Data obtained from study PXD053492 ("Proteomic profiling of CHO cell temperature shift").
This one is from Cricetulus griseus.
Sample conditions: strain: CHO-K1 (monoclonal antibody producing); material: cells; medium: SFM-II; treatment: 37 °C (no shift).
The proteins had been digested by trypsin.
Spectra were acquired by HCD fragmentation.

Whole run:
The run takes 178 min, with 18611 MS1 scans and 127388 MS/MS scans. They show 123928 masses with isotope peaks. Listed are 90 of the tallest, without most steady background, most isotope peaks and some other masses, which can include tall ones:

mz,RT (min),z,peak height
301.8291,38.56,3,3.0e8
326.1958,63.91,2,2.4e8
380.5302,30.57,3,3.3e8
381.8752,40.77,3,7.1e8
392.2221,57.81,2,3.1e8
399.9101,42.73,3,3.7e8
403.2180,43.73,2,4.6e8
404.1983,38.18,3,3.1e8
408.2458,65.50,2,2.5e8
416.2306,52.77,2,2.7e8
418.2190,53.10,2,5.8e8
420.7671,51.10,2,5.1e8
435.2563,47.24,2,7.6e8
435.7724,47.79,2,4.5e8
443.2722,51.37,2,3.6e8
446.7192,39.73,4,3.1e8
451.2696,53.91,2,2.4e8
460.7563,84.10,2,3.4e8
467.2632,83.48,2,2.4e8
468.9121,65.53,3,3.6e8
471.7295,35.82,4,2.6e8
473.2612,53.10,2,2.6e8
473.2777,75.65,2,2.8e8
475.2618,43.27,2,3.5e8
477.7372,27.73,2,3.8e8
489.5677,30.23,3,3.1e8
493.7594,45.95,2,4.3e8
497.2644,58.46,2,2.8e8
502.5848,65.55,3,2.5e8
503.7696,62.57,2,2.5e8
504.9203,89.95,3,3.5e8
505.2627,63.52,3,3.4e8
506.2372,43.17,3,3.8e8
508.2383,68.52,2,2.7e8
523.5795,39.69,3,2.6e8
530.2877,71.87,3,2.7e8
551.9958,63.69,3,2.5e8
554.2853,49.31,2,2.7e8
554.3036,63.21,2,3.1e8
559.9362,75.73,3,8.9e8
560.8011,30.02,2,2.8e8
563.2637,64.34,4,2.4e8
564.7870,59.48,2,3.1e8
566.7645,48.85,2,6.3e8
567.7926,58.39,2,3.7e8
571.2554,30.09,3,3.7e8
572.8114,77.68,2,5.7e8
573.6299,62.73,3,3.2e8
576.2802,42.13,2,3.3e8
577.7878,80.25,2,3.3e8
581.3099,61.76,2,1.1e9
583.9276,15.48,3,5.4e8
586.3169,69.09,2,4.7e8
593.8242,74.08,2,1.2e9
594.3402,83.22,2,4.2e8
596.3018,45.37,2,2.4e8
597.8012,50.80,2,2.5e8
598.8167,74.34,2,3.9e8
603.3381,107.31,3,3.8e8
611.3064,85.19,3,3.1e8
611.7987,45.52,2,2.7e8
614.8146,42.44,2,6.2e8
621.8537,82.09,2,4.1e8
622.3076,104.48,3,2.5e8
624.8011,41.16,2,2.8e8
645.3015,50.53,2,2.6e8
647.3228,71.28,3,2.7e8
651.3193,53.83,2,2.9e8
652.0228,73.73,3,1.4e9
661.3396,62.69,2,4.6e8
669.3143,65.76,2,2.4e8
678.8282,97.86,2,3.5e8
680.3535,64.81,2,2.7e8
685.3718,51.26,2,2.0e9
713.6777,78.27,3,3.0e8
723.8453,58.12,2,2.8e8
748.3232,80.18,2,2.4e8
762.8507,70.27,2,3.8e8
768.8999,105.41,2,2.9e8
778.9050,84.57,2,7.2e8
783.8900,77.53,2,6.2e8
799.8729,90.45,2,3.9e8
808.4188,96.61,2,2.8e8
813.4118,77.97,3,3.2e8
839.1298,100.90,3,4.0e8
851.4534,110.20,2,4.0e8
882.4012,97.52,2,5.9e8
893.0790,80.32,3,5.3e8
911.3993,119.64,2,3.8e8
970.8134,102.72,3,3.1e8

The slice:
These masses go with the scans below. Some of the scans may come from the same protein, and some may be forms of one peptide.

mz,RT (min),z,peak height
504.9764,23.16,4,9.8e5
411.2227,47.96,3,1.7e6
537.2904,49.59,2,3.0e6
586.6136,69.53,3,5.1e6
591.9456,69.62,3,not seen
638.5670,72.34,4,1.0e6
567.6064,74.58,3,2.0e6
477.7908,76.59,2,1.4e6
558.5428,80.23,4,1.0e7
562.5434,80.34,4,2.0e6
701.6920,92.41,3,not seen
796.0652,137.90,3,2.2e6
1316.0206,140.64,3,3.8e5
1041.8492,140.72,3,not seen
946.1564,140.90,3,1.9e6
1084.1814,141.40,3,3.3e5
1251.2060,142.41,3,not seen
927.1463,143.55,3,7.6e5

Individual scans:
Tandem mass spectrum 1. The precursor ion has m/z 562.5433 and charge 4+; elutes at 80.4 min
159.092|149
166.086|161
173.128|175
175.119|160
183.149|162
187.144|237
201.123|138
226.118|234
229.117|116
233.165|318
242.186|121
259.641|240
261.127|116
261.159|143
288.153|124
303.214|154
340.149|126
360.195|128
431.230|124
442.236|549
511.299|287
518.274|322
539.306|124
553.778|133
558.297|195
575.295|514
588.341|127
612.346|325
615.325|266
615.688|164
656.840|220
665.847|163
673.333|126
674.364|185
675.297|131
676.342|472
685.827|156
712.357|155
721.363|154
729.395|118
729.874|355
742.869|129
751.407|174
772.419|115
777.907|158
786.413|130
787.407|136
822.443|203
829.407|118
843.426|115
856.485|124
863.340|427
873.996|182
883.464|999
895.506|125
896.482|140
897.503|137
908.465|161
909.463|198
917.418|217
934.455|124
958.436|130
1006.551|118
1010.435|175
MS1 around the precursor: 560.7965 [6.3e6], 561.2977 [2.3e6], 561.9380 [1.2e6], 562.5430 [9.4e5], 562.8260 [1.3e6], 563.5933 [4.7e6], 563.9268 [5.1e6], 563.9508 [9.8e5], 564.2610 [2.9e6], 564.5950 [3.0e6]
Peptide call: KGDSSAEELKLATQLTGPVM[+15.9949]R
ID confidence: 90%
Source protein: Large ribosomal subunit protein eL13 (RPL13, Q9Z313)
Labelled peaks: y1 at 175.119; y4 at 518.274; y4^2+ at 259.641; y5 at 575.295; y5^2+ at 288.153; y6 at 676.342; b7 at 675.297; b9 at 917.418; b12^2+ at 615.325; b13^2+ at 665.847; b14^2+ at 729.874; b15^2+ at 786.413; b16^3+ at 558.297; y5-64 at 511.299; y6-64 at 612.346; b13-18^2+ at 656.840; b14-17^2+ at 721.363; b15-17^2+ at 777.907

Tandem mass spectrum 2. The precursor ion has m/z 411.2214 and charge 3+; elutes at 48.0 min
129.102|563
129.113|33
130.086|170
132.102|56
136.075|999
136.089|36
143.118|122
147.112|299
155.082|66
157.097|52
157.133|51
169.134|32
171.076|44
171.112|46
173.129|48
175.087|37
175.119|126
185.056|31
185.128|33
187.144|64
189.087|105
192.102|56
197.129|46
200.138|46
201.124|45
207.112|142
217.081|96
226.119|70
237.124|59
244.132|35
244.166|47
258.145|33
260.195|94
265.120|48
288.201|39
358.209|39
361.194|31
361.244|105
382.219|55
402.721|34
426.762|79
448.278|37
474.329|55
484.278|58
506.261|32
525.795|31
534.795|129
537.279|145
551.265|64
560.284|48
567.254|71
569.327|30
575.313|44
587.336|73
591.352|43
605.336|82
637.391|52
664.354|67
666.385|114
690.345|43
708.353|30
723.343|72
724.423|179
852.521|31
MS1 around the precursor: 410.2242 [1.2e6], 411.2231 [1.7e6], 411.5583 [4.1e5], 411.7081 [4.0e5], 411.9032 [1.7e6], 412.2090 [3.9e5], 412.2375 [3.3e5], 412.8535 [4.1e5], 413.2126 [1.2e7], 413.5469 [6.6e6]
Peptide call: YTDKSYLTLK
ID confidence: 99%
Source protein: Glutathione peroxidase (Gpx8, A0A9J7JGT2)
Labelled peaks: y1 at 147.112; y2 at 260.195; y3 at 361.244; y4 at 474.329; y5 at 637.391; y6 at 724.423; y7 at 852.521; y7^2+ at 426.762; y8^2+ at 484.278; y9^2+ at 534.795; b2 at 265.120; y1-18 at 129.102; y1-17 at 130.086; y9-18^2+ at 525.795; a2 at 237.124; internal TD-28 at 189.087; internal TD at 217.081; Y immonium at 136.075

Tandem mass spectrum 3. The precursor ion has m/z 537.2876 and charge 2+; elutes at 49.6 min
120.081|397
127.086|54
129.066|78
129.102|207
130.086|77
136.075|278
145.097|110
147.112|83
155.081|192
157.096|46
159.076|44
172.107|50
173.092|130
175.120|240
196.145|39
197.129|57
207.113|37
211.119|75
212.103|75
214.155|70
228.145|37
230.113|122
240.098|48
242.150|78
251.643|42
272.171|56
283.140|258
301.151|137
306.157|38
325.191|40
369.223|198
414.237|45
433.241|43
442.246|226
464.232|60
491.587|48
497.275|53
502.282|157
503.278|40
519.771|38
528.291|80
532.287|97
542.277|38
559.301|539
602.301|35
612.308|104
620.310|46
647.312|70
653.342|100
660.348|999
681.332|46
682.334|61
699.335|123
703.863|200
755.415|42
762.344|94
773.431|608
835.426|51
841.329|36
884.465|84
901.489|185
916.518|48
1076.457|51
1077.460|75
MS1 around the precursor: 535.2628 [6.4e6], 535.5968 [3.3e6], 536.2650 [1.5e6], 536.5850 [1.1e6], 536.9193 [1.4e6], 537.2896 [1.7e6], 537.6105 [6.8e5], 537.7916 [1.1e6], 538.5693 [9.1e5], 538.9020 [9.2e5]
Peptide call: ATQLTGPVMR
ID confidence: 99%
Source protein: Large ribosomal subunit protein eL13 (RPL13, Q9Z313)
Labelled peaks: y1 at 175.120; y2 at 306.157; y4 at 502.282; y5 at 559.301; y6 at 660.348; y7 at 773.431; y8 at 901.489; b2 at 173.092; b3 at 301.151; b4 at 414.237; y5-17 at 542.277; y7-18 at 755.415; y8-17 at 884.465; y8-18^2+ at 442.246; b2-18 at 155.081; b3-18 at 283.140; b5-18 at 497.275; a2 at 145.097; precursor-18^2+ at 528.291; internal TG at 159.076; internal PV at 197.129; internal TQ-18 at 212.103; internal QL-28 at 214.155; internal TQ at 230.113; internal QL at 242.150

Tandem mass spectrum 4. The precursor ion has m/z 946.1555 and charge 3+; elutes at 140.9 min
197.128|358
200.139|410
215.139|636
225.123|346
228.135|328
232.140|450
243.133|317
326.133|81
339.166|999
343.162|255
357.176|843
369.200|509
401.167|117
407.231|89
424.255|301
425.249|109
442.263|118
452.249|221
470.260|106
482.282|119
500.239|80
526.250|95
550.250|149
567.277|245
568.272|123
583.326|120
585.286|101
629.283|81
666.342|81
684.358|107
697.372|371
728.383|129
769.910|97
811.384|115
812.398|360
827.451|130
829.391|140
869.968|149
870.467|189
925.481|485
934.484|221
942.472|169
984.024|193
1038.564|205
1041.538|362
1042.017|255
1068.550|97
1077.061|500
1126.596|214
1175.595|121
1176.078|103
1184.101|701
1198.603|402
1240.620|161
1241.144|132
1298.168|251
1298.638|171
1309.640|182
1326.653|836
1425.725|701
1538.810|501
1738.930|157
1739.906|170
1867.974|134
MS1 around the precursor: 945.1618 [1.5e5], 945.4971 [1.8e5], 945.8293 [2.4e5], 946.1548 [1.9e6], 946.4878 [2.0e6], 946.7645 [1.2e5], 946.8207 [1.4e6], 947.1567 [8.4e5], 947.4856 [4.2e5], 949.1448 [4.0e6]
Peptide call: ELNIDVADVESLLVQC[+57.0215]ILDNTIHGR
ID confidence: 99%
Source protein: COP9 signalosome complex subunit 2 (H671_6g15681, A0A061HZ28)
Labelled peaks: y2 at 232.140; y3 at 369.200; y4 at 482.282; y5 at 583.326; y6 at 697.372; y7 at 812.398; y8 at 925.481; y9 at 1038.564; y10 at 1198.603; y11 at 1326.653; y12 at 1425.725; y13 at 1538.810; y13^2+ at 769.910; y15 at 1738.930; y15^2+ at 869.968; y16 at 1867.974; y16^2+ at 934.484; y17^2+ at 984.024; y18^2+ at 1041.538; y19^2+ at 1077.061; y20^2+ at 1126.596; y21^2+ at 1184.101; b2 at 243.133; b3 at 357.176; b4 at 470.260; b5 at 585.286; b6 at 684.358; b12 at 1298.638; y11-17 at 1309.640; y19-17^2+ at 1068.550; y21-17^2+ at 1175.595; b2-18 at 225.123; b3-18 at 339.166; b4-18 at 452.249; b5-18 at 567.277; b6-18 at 666.342; a2 at 215.139; a4 at 442.263; internal LN-28 at 200.139; internal LN at 228.135; internal NID at 343.162; internal DVAD at 401.167; y15^2+ 13C at 870.467

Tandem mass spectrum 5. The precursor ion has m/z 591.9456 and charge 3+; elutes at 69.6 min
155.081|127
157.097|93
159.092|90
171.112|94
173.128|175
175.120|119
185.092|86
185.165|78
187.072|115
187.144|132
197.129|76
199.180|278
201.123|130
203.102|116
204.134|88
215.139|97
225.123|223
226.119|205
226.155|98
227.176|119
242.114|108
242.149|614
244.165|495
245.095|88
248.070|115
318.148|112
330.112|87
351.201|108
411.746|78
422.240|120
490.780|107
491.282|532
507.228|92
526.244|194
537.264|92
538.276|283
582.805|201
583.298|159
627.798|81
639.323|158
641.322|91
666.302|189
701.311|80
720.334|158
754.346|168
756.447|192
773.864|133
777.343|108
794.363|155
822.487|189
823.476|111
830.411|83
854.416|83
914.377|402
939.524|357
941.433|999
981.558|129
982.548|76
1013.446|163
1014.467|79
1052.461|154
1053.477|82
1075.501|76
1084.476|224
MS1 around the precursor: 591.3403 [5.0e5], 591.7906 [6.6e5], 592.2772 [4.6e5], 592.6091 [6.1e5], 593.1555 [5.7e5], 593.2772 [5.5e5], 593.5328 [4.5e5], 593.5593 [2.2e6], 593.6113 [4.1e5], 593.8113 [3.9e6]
Peptide call: TTGLM[+15.9949]GLAVC[+57.0215]DTPHER
ID confidence: 99%
Source protein: NADH dehydrogenase [ubiquinone] 1 alpha subcomplex subunit 5 (Ndufa5, A0A8C2LLA0)
Labelled peaks: y1 at 175.120; y4 at 538.276; y5 at 639.323; y6 at 754.346; y7 at 914.377; y8 at 1013.446; y8^2+ at 507.228; y9 at 1084.476; y11^2+ at 627.798; y12^2+ at 701.311; b2 at 203.102; b2-18 at 185.092; b3-18 at 242.114

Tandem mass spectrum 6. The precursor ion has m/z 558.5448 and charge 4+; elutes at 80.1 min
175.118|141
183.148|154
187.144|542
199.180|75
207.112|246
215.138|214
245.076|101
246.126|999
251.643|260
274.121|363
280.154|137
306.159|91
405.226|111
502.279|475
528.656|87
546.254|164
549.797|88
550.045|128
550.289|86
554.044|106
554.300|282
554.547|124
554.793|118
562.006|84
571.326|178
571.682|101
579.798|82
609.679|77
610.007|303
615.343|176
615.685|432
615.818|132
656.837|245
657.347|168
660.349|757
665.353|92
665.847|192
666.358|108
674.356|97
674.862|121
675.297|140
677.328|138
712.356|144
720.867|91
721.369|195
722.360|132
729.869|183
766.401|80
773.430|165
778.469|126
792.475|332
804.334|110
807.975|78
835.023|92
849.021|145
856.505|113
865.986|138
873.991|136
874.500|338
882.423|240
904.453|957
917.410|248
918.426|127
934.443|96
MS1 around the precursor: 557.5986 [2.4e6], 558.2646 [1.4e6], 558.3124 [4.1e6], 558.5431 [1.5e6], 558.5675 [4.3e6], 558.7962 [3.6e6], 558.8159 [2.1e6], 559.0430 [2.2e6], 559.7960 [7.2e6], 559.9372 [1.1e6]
Against scan 1, the neutral mass is about 15.99 Da lighter. The peaks in common include that scan's b7, b9, b13^2+, b14^2+ and y1. Moved by the same mass, divided by the ion's charge: scan 1's y4 to 502.279, y4^2+ to 251.643, y5^2+ to 280.154, y6 to 660.349.
Peptide call: KGDSSAEELKLATQLTGPVMR
ID confidence: 99%
Source protein: Large ribosomal subunit protein eL13 (RPL13, Q9Z313)
Labelled peaks: y1 at 175.118; y2 at 306.159; y3 at 405.226; y4 at 502.279; y4^2+ at 251.643; y5^2+ at 280.154; y6 at 660.349; y7 at 773.430; y17^3+ at 615.343; b6 at 546.254; b7 at 675.297; b8 at 804.334; b9 at 917.410; b11^2+ at 579.798; b13^2+ at 665.847; b14^2+ at 729.869; b13-18^2+ at 656.837; b14-18^2+ at 720.867; b14-17^2+ at 721.369; precursor-18^4+ at 554.044

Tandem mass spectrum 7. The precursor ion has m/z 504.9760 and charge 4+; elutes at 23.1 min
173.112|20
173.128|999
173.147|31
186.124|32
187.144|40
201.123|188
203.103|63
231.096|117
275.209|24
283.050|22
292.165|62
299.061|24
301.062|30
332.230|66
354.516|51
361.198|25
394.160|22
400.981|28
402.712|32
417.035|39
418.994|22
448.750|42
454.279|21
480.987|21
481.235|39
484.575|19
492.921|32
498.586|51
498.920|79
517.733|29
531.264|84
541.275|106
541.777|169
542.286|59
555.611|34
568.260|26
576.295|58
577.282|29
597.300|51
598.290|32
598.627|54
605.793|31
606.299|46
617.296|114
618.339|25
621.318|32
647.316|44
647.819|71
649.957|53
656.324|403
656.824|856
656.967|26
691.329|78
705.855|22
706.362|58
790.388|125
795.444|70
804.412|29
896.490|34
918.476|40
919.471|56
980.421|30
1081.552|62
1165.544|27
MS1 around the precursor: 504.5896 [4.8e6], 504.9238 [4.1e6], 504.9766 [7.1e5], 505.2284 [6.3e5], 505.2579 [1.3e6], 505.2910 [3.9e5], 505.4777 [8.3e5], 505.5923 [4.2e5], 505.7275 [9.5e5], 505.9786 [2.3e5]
Peptide call: QLHQSC[+57.0215]QTDDGEDDLKK
ID confidence: 80%
Source protein: COP9 signalosome complex subunit 2 (H671_6g15681, A0A061HZ28), if the peptide is right
Labelled peaks: y2 at 275.209; y5 at 618.339; y7 at 804.412; y7^2+ at 402.712; y9^2+ at 517.733; y10^2+ at 568.260; b3-18 at 361.198; b5-18 at 576.295; b5-17 at 577.282

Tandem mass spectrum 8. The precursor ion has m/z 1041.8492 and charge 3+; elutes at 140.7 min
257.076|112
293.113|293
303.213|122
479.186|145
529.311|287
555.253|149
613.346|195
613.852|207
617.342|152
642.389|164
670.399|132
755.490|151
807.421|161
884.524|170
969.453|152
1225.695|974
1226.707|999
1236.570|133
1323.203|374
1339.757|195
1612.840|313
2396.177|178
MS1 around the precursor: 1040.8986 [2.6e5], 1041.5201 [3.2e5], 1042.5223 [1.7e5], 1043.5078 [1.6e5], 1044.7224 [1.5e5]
Peptide call: YEWPQEEAAGFTDFLLPMLELIPEKR at M+1
ID confidence: 60%
Other candidates: YEWPQ[+0.9840]EEAAGFTDFLLPMLELIPEKR [30%]
A deamidated peptide is hard to tell from a heavier isotope of the unmodified one.
Source protein: non-specific serine/threonine protein kinase (Srpk1, A0A9J7F0Y2)
Labelled peaks (best match): y2 at 303.213; y4 at 529.311; y5 at 642.389; y6 at 755.490; y7 at 884.524; y10 at 1225.695; y10^2+ at 613.346; b2 at 293.113; b3 at 479.186; y10^2+ 13C at 613.852; y10 13C at 1226.707

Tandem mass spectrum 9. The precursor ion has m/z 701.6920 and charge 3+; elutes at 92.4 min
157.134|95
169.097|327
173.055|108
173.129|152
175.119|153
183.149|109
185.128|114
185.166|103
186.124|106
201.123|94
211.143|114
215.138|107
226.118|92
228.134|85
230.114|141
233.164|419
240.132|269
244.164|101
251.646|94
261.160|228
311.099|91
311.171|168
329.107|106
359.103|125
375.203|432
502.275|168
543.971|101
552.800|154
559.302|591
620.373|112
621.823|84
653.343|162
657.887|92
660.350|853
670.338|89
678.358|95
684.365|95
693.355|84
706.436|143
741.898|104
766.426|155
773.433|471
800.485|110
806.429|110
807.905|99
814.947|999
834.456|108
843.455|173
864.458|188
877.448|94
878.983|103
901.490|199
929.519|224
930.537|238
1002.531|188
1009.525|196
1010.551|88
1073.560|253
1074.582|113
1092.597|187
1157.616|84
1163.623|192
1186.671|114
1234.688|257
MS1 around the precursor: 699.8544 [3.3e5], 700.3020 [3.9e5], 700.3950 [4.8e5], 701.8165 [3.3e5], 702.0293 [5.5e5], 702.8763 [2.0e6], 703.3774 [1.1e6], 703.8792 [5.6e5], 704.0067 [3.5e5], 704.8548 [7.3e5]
Compared with scan 6, this peptide measures about 128.10 Da lighter. The peaks in common include that scan's y1, y4, y4^2+, y6 and y7.
Peptide call: GDSSAEELKLATQLTGPVMR
ID confidence: 99%
Source protein: Large ribosomal subunit protein eL13 (RPL13, Q9Z313)
Labelled peaks: y1 at 175.119; y4 at 502.275; y4^2+ at 251.646; y5 at 559.302; y6 at 660.350; y7 at 773.433; y8 at 901.490; y9 at 1002.531; y10 at 1073.560; y11 at 1186.671; y12^2+ at 657.887; y15^2+ at 843.455; y16^2+ at 878.983; b2 at 173.055; y15-18^2+ at 834.456; b4-18 at 329.107

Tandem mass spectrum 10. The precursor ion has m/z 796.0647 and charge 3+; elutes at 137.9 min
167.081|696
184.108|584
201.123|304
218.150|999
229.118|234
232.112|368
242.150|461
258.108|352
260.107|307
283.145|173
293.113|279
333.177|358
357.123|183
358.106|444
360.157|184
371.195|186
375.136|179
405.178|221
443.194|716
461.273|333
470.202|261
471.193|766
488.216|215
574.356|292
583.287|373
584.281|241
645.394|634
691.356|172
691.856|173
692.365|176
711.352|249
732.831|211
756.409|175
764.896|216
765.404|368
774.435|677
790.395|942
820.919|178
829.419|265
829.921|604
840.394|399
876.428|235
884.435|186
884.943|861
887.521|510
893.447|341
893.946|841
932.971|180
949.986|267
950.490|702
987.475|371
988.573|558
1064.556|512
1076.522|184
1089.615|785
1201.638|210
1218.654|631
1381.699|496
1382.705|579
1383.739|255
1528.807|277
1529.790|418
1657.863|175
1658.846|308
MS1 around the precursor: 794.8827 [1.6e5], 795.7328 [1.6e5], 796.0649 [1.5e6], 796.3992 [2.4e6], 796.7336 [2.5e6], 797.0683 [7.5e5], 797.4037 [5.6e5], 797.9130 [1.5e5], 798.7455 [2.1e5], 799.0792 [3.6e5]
Peptide call: QMDLLQEFYETTLEALKDAK
ID confidence: 99%
Source protein: COP9 signalosome complex subunit 2 (H671_6g15681, A0A061HZ28)
Labelled peaks: y2 at 218.150; y3 at 333.177; y4 at 461.273; y5 at 574.356; y6 at 645.394; y7 at 774.435; y8 at 887.521; y9 at 988.573; y10 at 1089.615; y11 at 1218.654; y12^2+ at 691.356; y13 at 1528.807; y13^2+ at 764.896; y14^2+ at 829.419; y15^2+ at 893.447; y16^2+ at 949.986; b2 at 260.107; b3 at 375.136; b4 at 488.216; y2-17 at 201.123; y11-17 at 1201.638; y15-18^2+ at 884.435; y15-17^2+ at 884.943; b3-18 at 357.123; b3-17 at 358.106; b4-18 at 470.202; b4-17 at 471.193; b5-18 at 583.287; b5-17 at 584.281; b6-18 at 711.352; b7-18 at 840.394; b18-17^2+ at 1076.522; a2 at 232.112; precursor-17^3+ at 790.395; internal DL at 229.118; internal LQ at 242.150; internal QE at 258.108; internal YE at 293.113; internal MDL at 360.157; internal LQE at 371.195; internal QEF at 405.178; y12^2+ 13C at 691.856; y13^2+ 13C at 765.404

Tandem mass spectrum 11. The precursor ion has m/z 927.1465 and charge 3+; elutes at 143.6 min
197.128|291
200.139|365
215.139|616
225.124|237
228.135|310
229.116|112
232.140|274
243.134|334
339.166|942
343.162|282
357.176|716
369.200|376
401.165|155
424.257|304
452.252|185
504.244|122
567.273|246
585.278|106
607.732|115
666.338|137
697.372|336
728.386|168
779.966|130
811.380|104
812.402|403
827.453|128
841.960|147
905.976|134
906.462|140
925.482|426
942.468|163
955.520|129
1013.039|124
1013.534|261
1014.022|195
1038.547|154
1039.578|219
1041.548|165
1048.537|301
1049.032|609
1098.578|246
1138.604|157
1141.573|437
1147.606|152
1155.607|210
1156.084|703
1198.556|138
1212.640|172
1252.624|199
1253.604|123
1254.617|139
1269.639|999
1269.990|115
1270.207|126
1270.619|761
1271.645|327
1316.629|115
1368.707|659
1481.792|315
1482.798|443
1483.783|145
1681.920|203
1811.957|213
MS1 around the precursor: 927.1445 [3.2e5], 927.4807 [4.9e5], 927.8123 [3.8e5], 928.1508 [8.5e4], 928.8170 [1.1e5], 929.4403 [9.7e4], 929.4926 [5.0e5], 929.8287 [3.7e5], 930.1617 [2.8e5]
Compared with scan 4, this peptide measures about 57.03 Da lighter. The peaks in common include scan 4's b2, b3, b5, y2, y3, y6, y7 and y8. Moved by the same mass: scan 4's y10 to 1141.573, y11 to 1269.639, y12 to 1368.707, y13 to 1481.792, y15 to 1681.920.
Peptide call: ELNIDVADVESLLVQCILDNTIHGR
ID confidence: 99%
Source protein: COP9 signalosome complex subunit 2 (H671_6g15681, A0A061HZ28)
Labelled peaks: y2 at 232.140; y3 at 369.200; y6 at 697.372; y7 at 812.402; y8 at 925.482; y10 at 1141.573; y11 at 1269.639; y12 at 1368.707; y13 at 1481.792; y15 at 1681.920; y16^2+ at 905.976; y17^2+ at 955.520; y18^2+ at 1013.039; y19^2+ at 1048.537; y21^2+ at 1155.607; b2 at 243.134; b3 at 357.176; b5 at 585.278; y11-17 at 1252.624; b2-18 at 225.124; b3-18 at 339.166; b4-18 at 452.252; b5-18 at 567.273; b6-18 at 666.338; a2 at 215.139; internal LN-28 at 200.139; internal LN at 228.135; internal ID at 229.116; internal NID at 343.162; internal DVAD at 401.165; y18^2+ 13C at 1013.534; y19^2+ 13C at 1049.032; y13 13C at 1482.798

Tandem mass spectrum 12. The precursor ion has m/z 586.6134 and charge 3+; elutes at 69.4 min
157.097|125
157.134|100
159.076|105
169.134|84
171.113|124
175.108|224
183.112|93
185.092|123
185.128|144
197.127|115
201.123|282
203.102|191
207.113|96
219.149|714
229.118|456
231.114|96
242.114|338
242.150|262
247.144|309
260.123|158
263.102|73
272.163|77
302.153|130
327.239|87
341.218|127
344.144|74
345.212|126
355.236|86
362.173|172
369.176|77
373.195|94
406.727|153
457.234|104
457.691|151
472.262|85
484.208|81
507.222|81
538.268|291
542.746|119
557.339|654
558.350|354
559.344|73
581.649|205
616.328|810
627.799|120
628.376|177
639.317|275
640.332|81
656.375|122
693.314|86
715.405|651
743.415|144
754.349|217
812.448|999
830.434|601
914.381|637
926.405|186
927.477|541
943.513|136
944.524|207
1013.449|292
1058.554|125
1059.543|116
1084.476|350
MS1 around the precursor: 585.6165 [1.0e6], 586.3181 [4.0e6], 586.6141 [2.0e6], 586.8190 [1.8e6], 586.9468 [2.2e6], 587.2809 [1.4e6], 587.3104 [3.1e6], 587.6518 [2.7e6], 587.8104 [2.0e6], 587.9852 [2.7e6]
Compared with scan 5, this peptide measures about 16.00 Da lighter. Shared peaks include that scan's y4, y5, y6, y7, y8, y8^2+, y9 and y11^2+. Shifted by that mass, divided by the ion's charge: that scan's y12^2+ to 693.314.
Peptide call: TTGLMGLAVC[+57.0215]DTPHER
ID confidence: 99%
Source protein: NADH dehydrogenase [ubiquinone] 1 alpha subcomplex subunit 5 (Ndufa5, A0A8C2LLA0)
Labelled peaks: y4 at 538.268; y5 at 639.317; y6 at 754.349; y7 at 914.381; y7^2+ at 457.691; y8 at 1013.449; y8^2+ at 507.222; y9 at 1084.476; y9^2+ at 542.746; y11^2+ at 627.799; y12^2+ at 693.314; b2 at 203.102; b3 at 260.123; b2-18 at 185.092; b3-18 at 242.114; a2 at 175.108; internal GLA at 242.150; internal GLM at 302.153; internal GLAV at 341.218
Likely also present: LDIDSAPITAR (2+), giving b2 at 229.118; y5 at 557.339; y6 at 628.376; y7 at 715.405; y8 at 830.434; y9 at 943.513

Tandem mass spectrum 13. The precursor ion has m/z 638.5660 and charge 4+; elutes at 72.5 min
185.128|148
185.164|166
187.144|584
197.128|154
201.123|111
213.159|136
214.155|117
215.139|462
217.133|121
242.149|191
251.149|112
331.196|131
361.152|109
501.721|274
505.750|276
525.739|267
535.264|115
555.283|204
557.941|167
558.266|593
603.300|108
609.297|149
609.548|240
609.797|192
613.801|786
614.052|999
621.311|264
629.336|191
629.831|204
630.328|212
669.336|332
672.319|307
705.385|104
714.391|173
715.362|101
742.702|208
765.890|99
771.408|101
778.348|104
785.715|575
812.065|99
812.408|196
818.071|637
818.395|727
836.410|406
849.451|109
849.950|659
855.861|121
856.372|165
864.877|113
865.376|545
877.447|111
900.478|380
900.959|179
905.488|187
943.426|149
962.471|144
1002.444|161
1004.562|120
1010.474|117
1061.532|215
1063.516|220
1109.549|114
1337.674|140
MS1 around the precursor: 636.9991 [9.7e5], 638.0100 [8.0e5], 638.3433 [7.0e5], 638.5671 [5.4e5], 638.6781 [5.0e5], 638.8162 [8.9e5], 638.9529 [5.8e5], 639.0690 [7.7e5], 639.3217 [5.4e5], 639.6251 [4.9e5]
Peptide call: VPELRPSTDNVLDIHSQDC[+57.0215]ISR
ID confidence: 99%
Source protein: Mitogen-activated protein kinase kinase kinase 4 (I79_009795, G3HGQ5)
Labelled peaks: y4 at 535.264; y6 at 778.348; y7 at 865.376; y8 at 1002.444; y8^2+ at 501.721; y9^2+ at 558.266; y11^2+ at 672.319; y19^3+ at 742.702; y20^3+ at 785.715; y21^3+ at 818.071; y21^4+ at 613.801; b2 at 197.128; b10 at 1109.549; b10^2+ at 555.283; internal C[+57.0215]IS at 361.152; y21^4+ 13C at 614.052

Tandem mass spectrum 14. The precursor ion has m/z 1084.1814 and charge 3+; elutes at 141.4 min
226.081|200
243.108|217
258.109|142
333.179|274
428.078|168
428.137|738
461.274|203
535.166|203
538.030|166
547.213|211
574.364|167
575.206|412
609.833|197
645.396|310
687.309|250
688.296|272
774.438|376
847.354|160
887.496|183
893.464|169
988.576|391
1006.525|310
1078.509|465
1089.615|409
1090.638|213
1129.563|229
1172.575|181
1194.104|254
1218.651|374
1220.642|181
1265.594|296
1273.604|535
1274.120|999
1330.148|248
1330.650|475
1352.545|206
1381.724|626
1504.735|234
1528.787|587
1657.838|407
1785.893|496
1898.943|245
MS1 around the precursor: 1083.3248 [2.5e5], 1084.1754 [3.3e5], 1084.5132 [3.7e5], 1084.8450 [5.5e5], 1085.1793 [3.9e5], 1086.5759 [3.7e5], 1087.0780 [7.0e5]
Compared with scan 10, this peptide measures about 864.35 Da heavier. Recurring here: scan 10's y5, y6, y7, y9, y10, y11, y13 and y15^2+. Moved by the same mass: scan 10's b4 to 1352.545 (b11 here).
Peptide call: QNSDFLC[+57.0215]QMDLLQEFYETTLEALKDAK
ID confidence: 99%
Source protein: COP9 signalosome complex subunit 2 (H671_6g15681, A0A061HZ28)
Labelled peaks: y3 at 333.179; y4 at 461.274; y5 at 574.364; y6 at 645.396; y7 at 774.438; y9 at 988.576; y10 at 1089.615; y11 at 1218.651; y11^2+ at 609.833; y12 at 1381.724; y13 at 1528.787; y14 at 1657.838; y15 at 1785.893; y15^2+ at 893.464; y16 at 1898.943; y17^2+ at 1006.525; y19^2+ at 1129.563; y21^2+ at 1273.604; y22^2+ at 1330.148; y25^2+ at 1504.735; b2 at 243.108; b11 at 1352.545; b2-17 at 226.081; b4-17 at 428.137; b5-17 at 575.206; b6-18 at 687.309; b6-17 at 688.296; b7-18 at 847.354; precursor-17^3+ at 1078.509; internal QE at 258.109; internal C[+57.0215]QMD at 535.166; y22^2+ 13C at 1330.650

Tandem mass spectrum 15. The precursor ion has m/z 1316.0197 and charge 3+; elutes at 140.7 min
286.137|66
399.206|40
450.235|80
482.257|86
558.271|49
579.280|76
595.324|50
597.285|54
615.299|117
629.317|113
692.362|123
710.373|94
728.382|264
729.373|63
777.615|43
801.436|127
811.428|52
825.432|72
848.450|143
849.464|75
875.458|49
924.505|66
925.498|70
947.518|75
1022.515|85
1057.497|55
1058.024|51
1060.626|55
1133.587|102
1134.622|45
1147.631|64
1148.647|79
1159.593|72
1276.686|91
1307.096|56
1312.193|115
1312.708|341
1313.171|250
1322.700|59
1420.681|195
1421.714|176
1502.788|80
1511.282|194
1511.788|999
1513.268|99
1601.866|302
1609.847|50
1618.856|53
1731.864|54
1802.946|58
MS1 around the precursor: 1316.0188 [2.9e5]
Peptide call: AVDVTELPVPPGFPPIQGLESAEPTQQSLVGVLETAMK at M+1
ID confidence: 90%
Source protein: Coiled-coil and C2 domain-containing protein 1A (H671_3g9836, A0A061I841)
Labelled peaks: y4 at 450.235; y5 at 579.280; y6 at 692.362; y8 at 848.450; y9 at 947.518; y10 at 1060.626; y11 at 1147.631; y15 at 1601.866; y15^2+ at 801.436; y25^2+ at 1312.193; y29^2+ at 1511.282; b3 at 286.137; b6 at 615.299; b7 at 728.382; b8 at 825.432; b9 at 924.505; b13 at 1322.700; y29-17^2+ at 1502.788; b6-18 at 597.285; b7-18 at 710.373; internal PVPPGF at 595.324; y29^2+ 13C at 1511.788

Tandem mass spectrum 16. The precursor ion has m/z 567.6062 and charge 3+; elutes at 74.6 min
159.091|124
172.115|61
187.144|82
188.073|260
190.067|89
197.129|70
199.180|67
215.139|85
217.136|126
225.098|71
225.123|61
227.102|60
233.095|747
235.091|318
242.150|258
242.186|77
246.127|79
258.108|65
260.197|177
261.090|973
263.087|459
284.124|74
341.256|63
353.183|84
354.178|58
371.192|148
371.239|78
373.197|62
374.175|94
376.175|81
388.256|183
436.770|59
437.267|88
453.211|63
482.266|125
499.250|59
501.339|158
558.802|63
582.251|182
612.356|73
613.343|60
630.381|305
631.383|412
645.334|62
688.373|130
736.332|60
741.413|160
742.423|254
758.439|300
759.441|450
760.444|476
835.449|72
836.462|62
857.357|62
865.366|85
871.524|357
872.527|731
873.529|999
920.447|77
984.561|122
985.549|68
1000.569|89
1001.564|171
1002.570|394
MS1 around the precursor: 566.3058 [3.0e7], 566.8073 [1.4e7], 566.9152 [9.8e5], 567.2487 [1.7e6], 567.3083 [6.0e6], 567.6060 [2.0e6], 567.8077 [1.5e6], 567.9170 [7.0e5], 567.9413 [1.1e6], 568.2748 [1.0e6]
Peptide call: TTGLMGLAVCDTPHER
ID confidence: 60%
Other candidates: HSVEEPGEFWGNIAK at M+1 [10%]
More than one sequence is compatible with the scan.
Source protein: NADH dehydrogenase [ubiquinone] 1 alpha subcomplex subunit 5 (Ndufa5, A0A8C2LLA0), if the peptide is right
Labelled peaks (best match): y7 at 857.357; y6-18 at 736.332

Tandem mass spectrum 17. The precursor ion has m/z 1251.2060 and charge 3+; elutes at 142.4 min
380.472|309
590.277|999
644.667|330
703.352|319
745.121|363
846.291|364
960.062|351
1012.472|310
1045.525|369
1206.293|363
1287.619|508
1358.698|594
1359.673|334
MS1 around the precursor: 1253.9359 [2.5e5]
Peptide call: DLDEDEEGTDEDDVETDEDLLAELNEVLGEEQK at M+1
ID confidence: 60%
Source protein: Coiled-coil and C2 domain-containing protein 1A (H671_3g9836, A0A061I841), if the peptide is right
Labelled peaks: y5 at 590.277; y6 at 703.352; y9 at 1045.525; y11 at 1287.619; y12 at 1358.698; b7 at 846.291

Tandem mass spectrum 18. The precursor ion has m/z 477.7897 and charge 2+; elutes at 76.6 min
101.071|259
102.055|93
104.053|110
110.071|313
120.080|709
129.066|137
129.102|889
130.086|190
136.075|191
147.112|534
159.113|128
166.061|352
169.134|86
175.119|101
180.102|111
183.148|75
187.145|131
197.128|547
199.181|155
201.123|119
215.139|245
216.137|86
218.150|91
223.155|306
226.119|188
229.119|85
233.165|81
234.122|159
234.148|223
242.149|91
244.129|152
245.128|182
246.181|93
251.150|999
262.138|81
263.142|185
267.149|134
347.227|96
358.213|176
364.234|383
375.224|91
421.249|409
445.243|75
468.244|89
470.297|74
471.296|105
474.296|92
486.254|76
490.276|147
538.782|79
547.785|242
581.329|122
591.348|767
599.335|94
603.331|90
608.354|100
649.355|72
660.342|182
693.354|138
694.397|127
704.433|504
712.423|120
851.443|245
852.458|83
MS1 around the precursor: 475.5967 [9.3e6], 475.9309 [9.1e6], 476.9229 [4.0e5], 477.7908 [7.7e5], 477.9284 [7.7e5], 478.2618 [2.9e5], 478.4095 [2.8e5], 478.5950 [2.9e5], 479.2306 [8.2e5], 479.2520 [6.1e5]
Peptide call: IHIPFISK
ID confidence: 99%
Source protein: COP9 signalosome complex subunit 2 (H671_6g15681, A0A061HZ28)
Labelled peaks: y1 at 147.112; y3 at 347.227; y5 at 591.348; y6 at 704.433; y7^2+ at 421.249; b2 at 251.150; b3 at 364.234; b5 at 608.354; y1-18 at 129.102; y1-17 at 130.086; a2 at 223.155; internal IS at 201.123; internal PF at 245.128; internal IPF at 358.213; internal PFIS at 445.243; internal IPFI at 471.296; H immonium at 110.071; F immonium at 120.080

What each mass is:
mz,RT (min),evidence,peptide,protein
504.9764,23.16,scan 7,QLHQSC[+57.0215]QTDDGEDDLKK (uncertain),"COP9 signalosome complex subunit 2 (A0A061HZ28), if the peptide is right"
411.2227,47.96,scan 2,YTDKSYLTLK,Gpx8
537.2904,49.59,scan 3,ATQLTGPVMR,RPL13
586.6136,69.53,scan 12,TTGLMGLAVC[+57.0215]DTPHER,Ndufa5
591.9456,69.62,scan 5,TTGLM[+15.9949]GLAVC[+57.0215]DTPHER,Ndufa5
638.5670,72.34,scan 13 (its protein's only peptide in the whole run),VPELRPSTDNVLDIHSQDC[+57.0215]ISR,Mitogen-activated protein kinase kinase kinase 4 (G3HGQ5) (rests on one peptide)
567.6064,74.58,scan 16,TTGLMGLAVCDTPHER (uncertain),"Ndufa5, if the peptide is right"
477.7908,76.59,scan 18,IHIPFISK,COP9 signalosome complex subunit 2 (A0A061HZ28)
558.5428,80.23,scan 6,KGDSSAEELKLATQLTGPVMR,RPL13
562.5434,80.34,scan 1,KGDSSAEELKLATQLTGPVM[+15.9949]R,RPL13
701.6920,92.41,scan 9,GDSSAEELKLATQLTGPVMR,RPL13
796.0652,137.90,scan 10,QMDLLQEFYETTLEALKDAK,COP9 signalosome complex subunit 2 (A0A061HZ28)
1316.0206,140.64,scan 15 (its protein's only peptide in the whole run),AVDVTELPVPPGFPPIQGLESAEPTQQSLVGVLETAMK at M+1,Coiled-coil and C2 domain-containing protein 1A (A0A061I841) (rests on one peptide)
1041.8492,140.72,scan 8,YEWPQEEAAGFTDFLLPMLELIPEKR at M+1 (uncertain),Srpk1
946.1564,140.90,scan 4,ELNIDVADVESLLVQC[+57.0215]ILDNTIHGR,COP9 signalosome complex subunit 2 (A0A061HZ28)
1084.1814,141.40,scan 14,QNSDFLC[+57.0215]QMDLLQEFYETTLEALKDAK,COP9 signalosome complex subunit 2 (A0A061HZ28)
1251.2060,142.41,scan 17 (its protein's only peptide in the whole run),DLDEDEEGTDEDDVETDEDLLAELNEVLGEEQK at M+1 (uncertain),"Coiled-coil and C2 domain-containing protein 1A (A0A061I841), if the peptide is right (rests on one peptide)"
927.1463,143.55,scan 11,ELNIDVADVESLLVQCILDNTIHGR,COP9 signalosome complex subunit 2 (A0A061HZ28)

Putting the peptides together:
- Scans 1, 3, 6 and 9: 3 peptides of Large ribosomal subunit protein eL13 (RPL13, Q9Z313). These scans cover residues 136-156 of its 211 residues.
- Scans 4, 10, 11, 14 and 18: 4 peptides of COP9 signalosome complex subunit 2 (H671_6g15681, A0A061HZ28). These scans cover residues 124-150 and 380-412 of its 454 residues. Scan 7 may belong here too.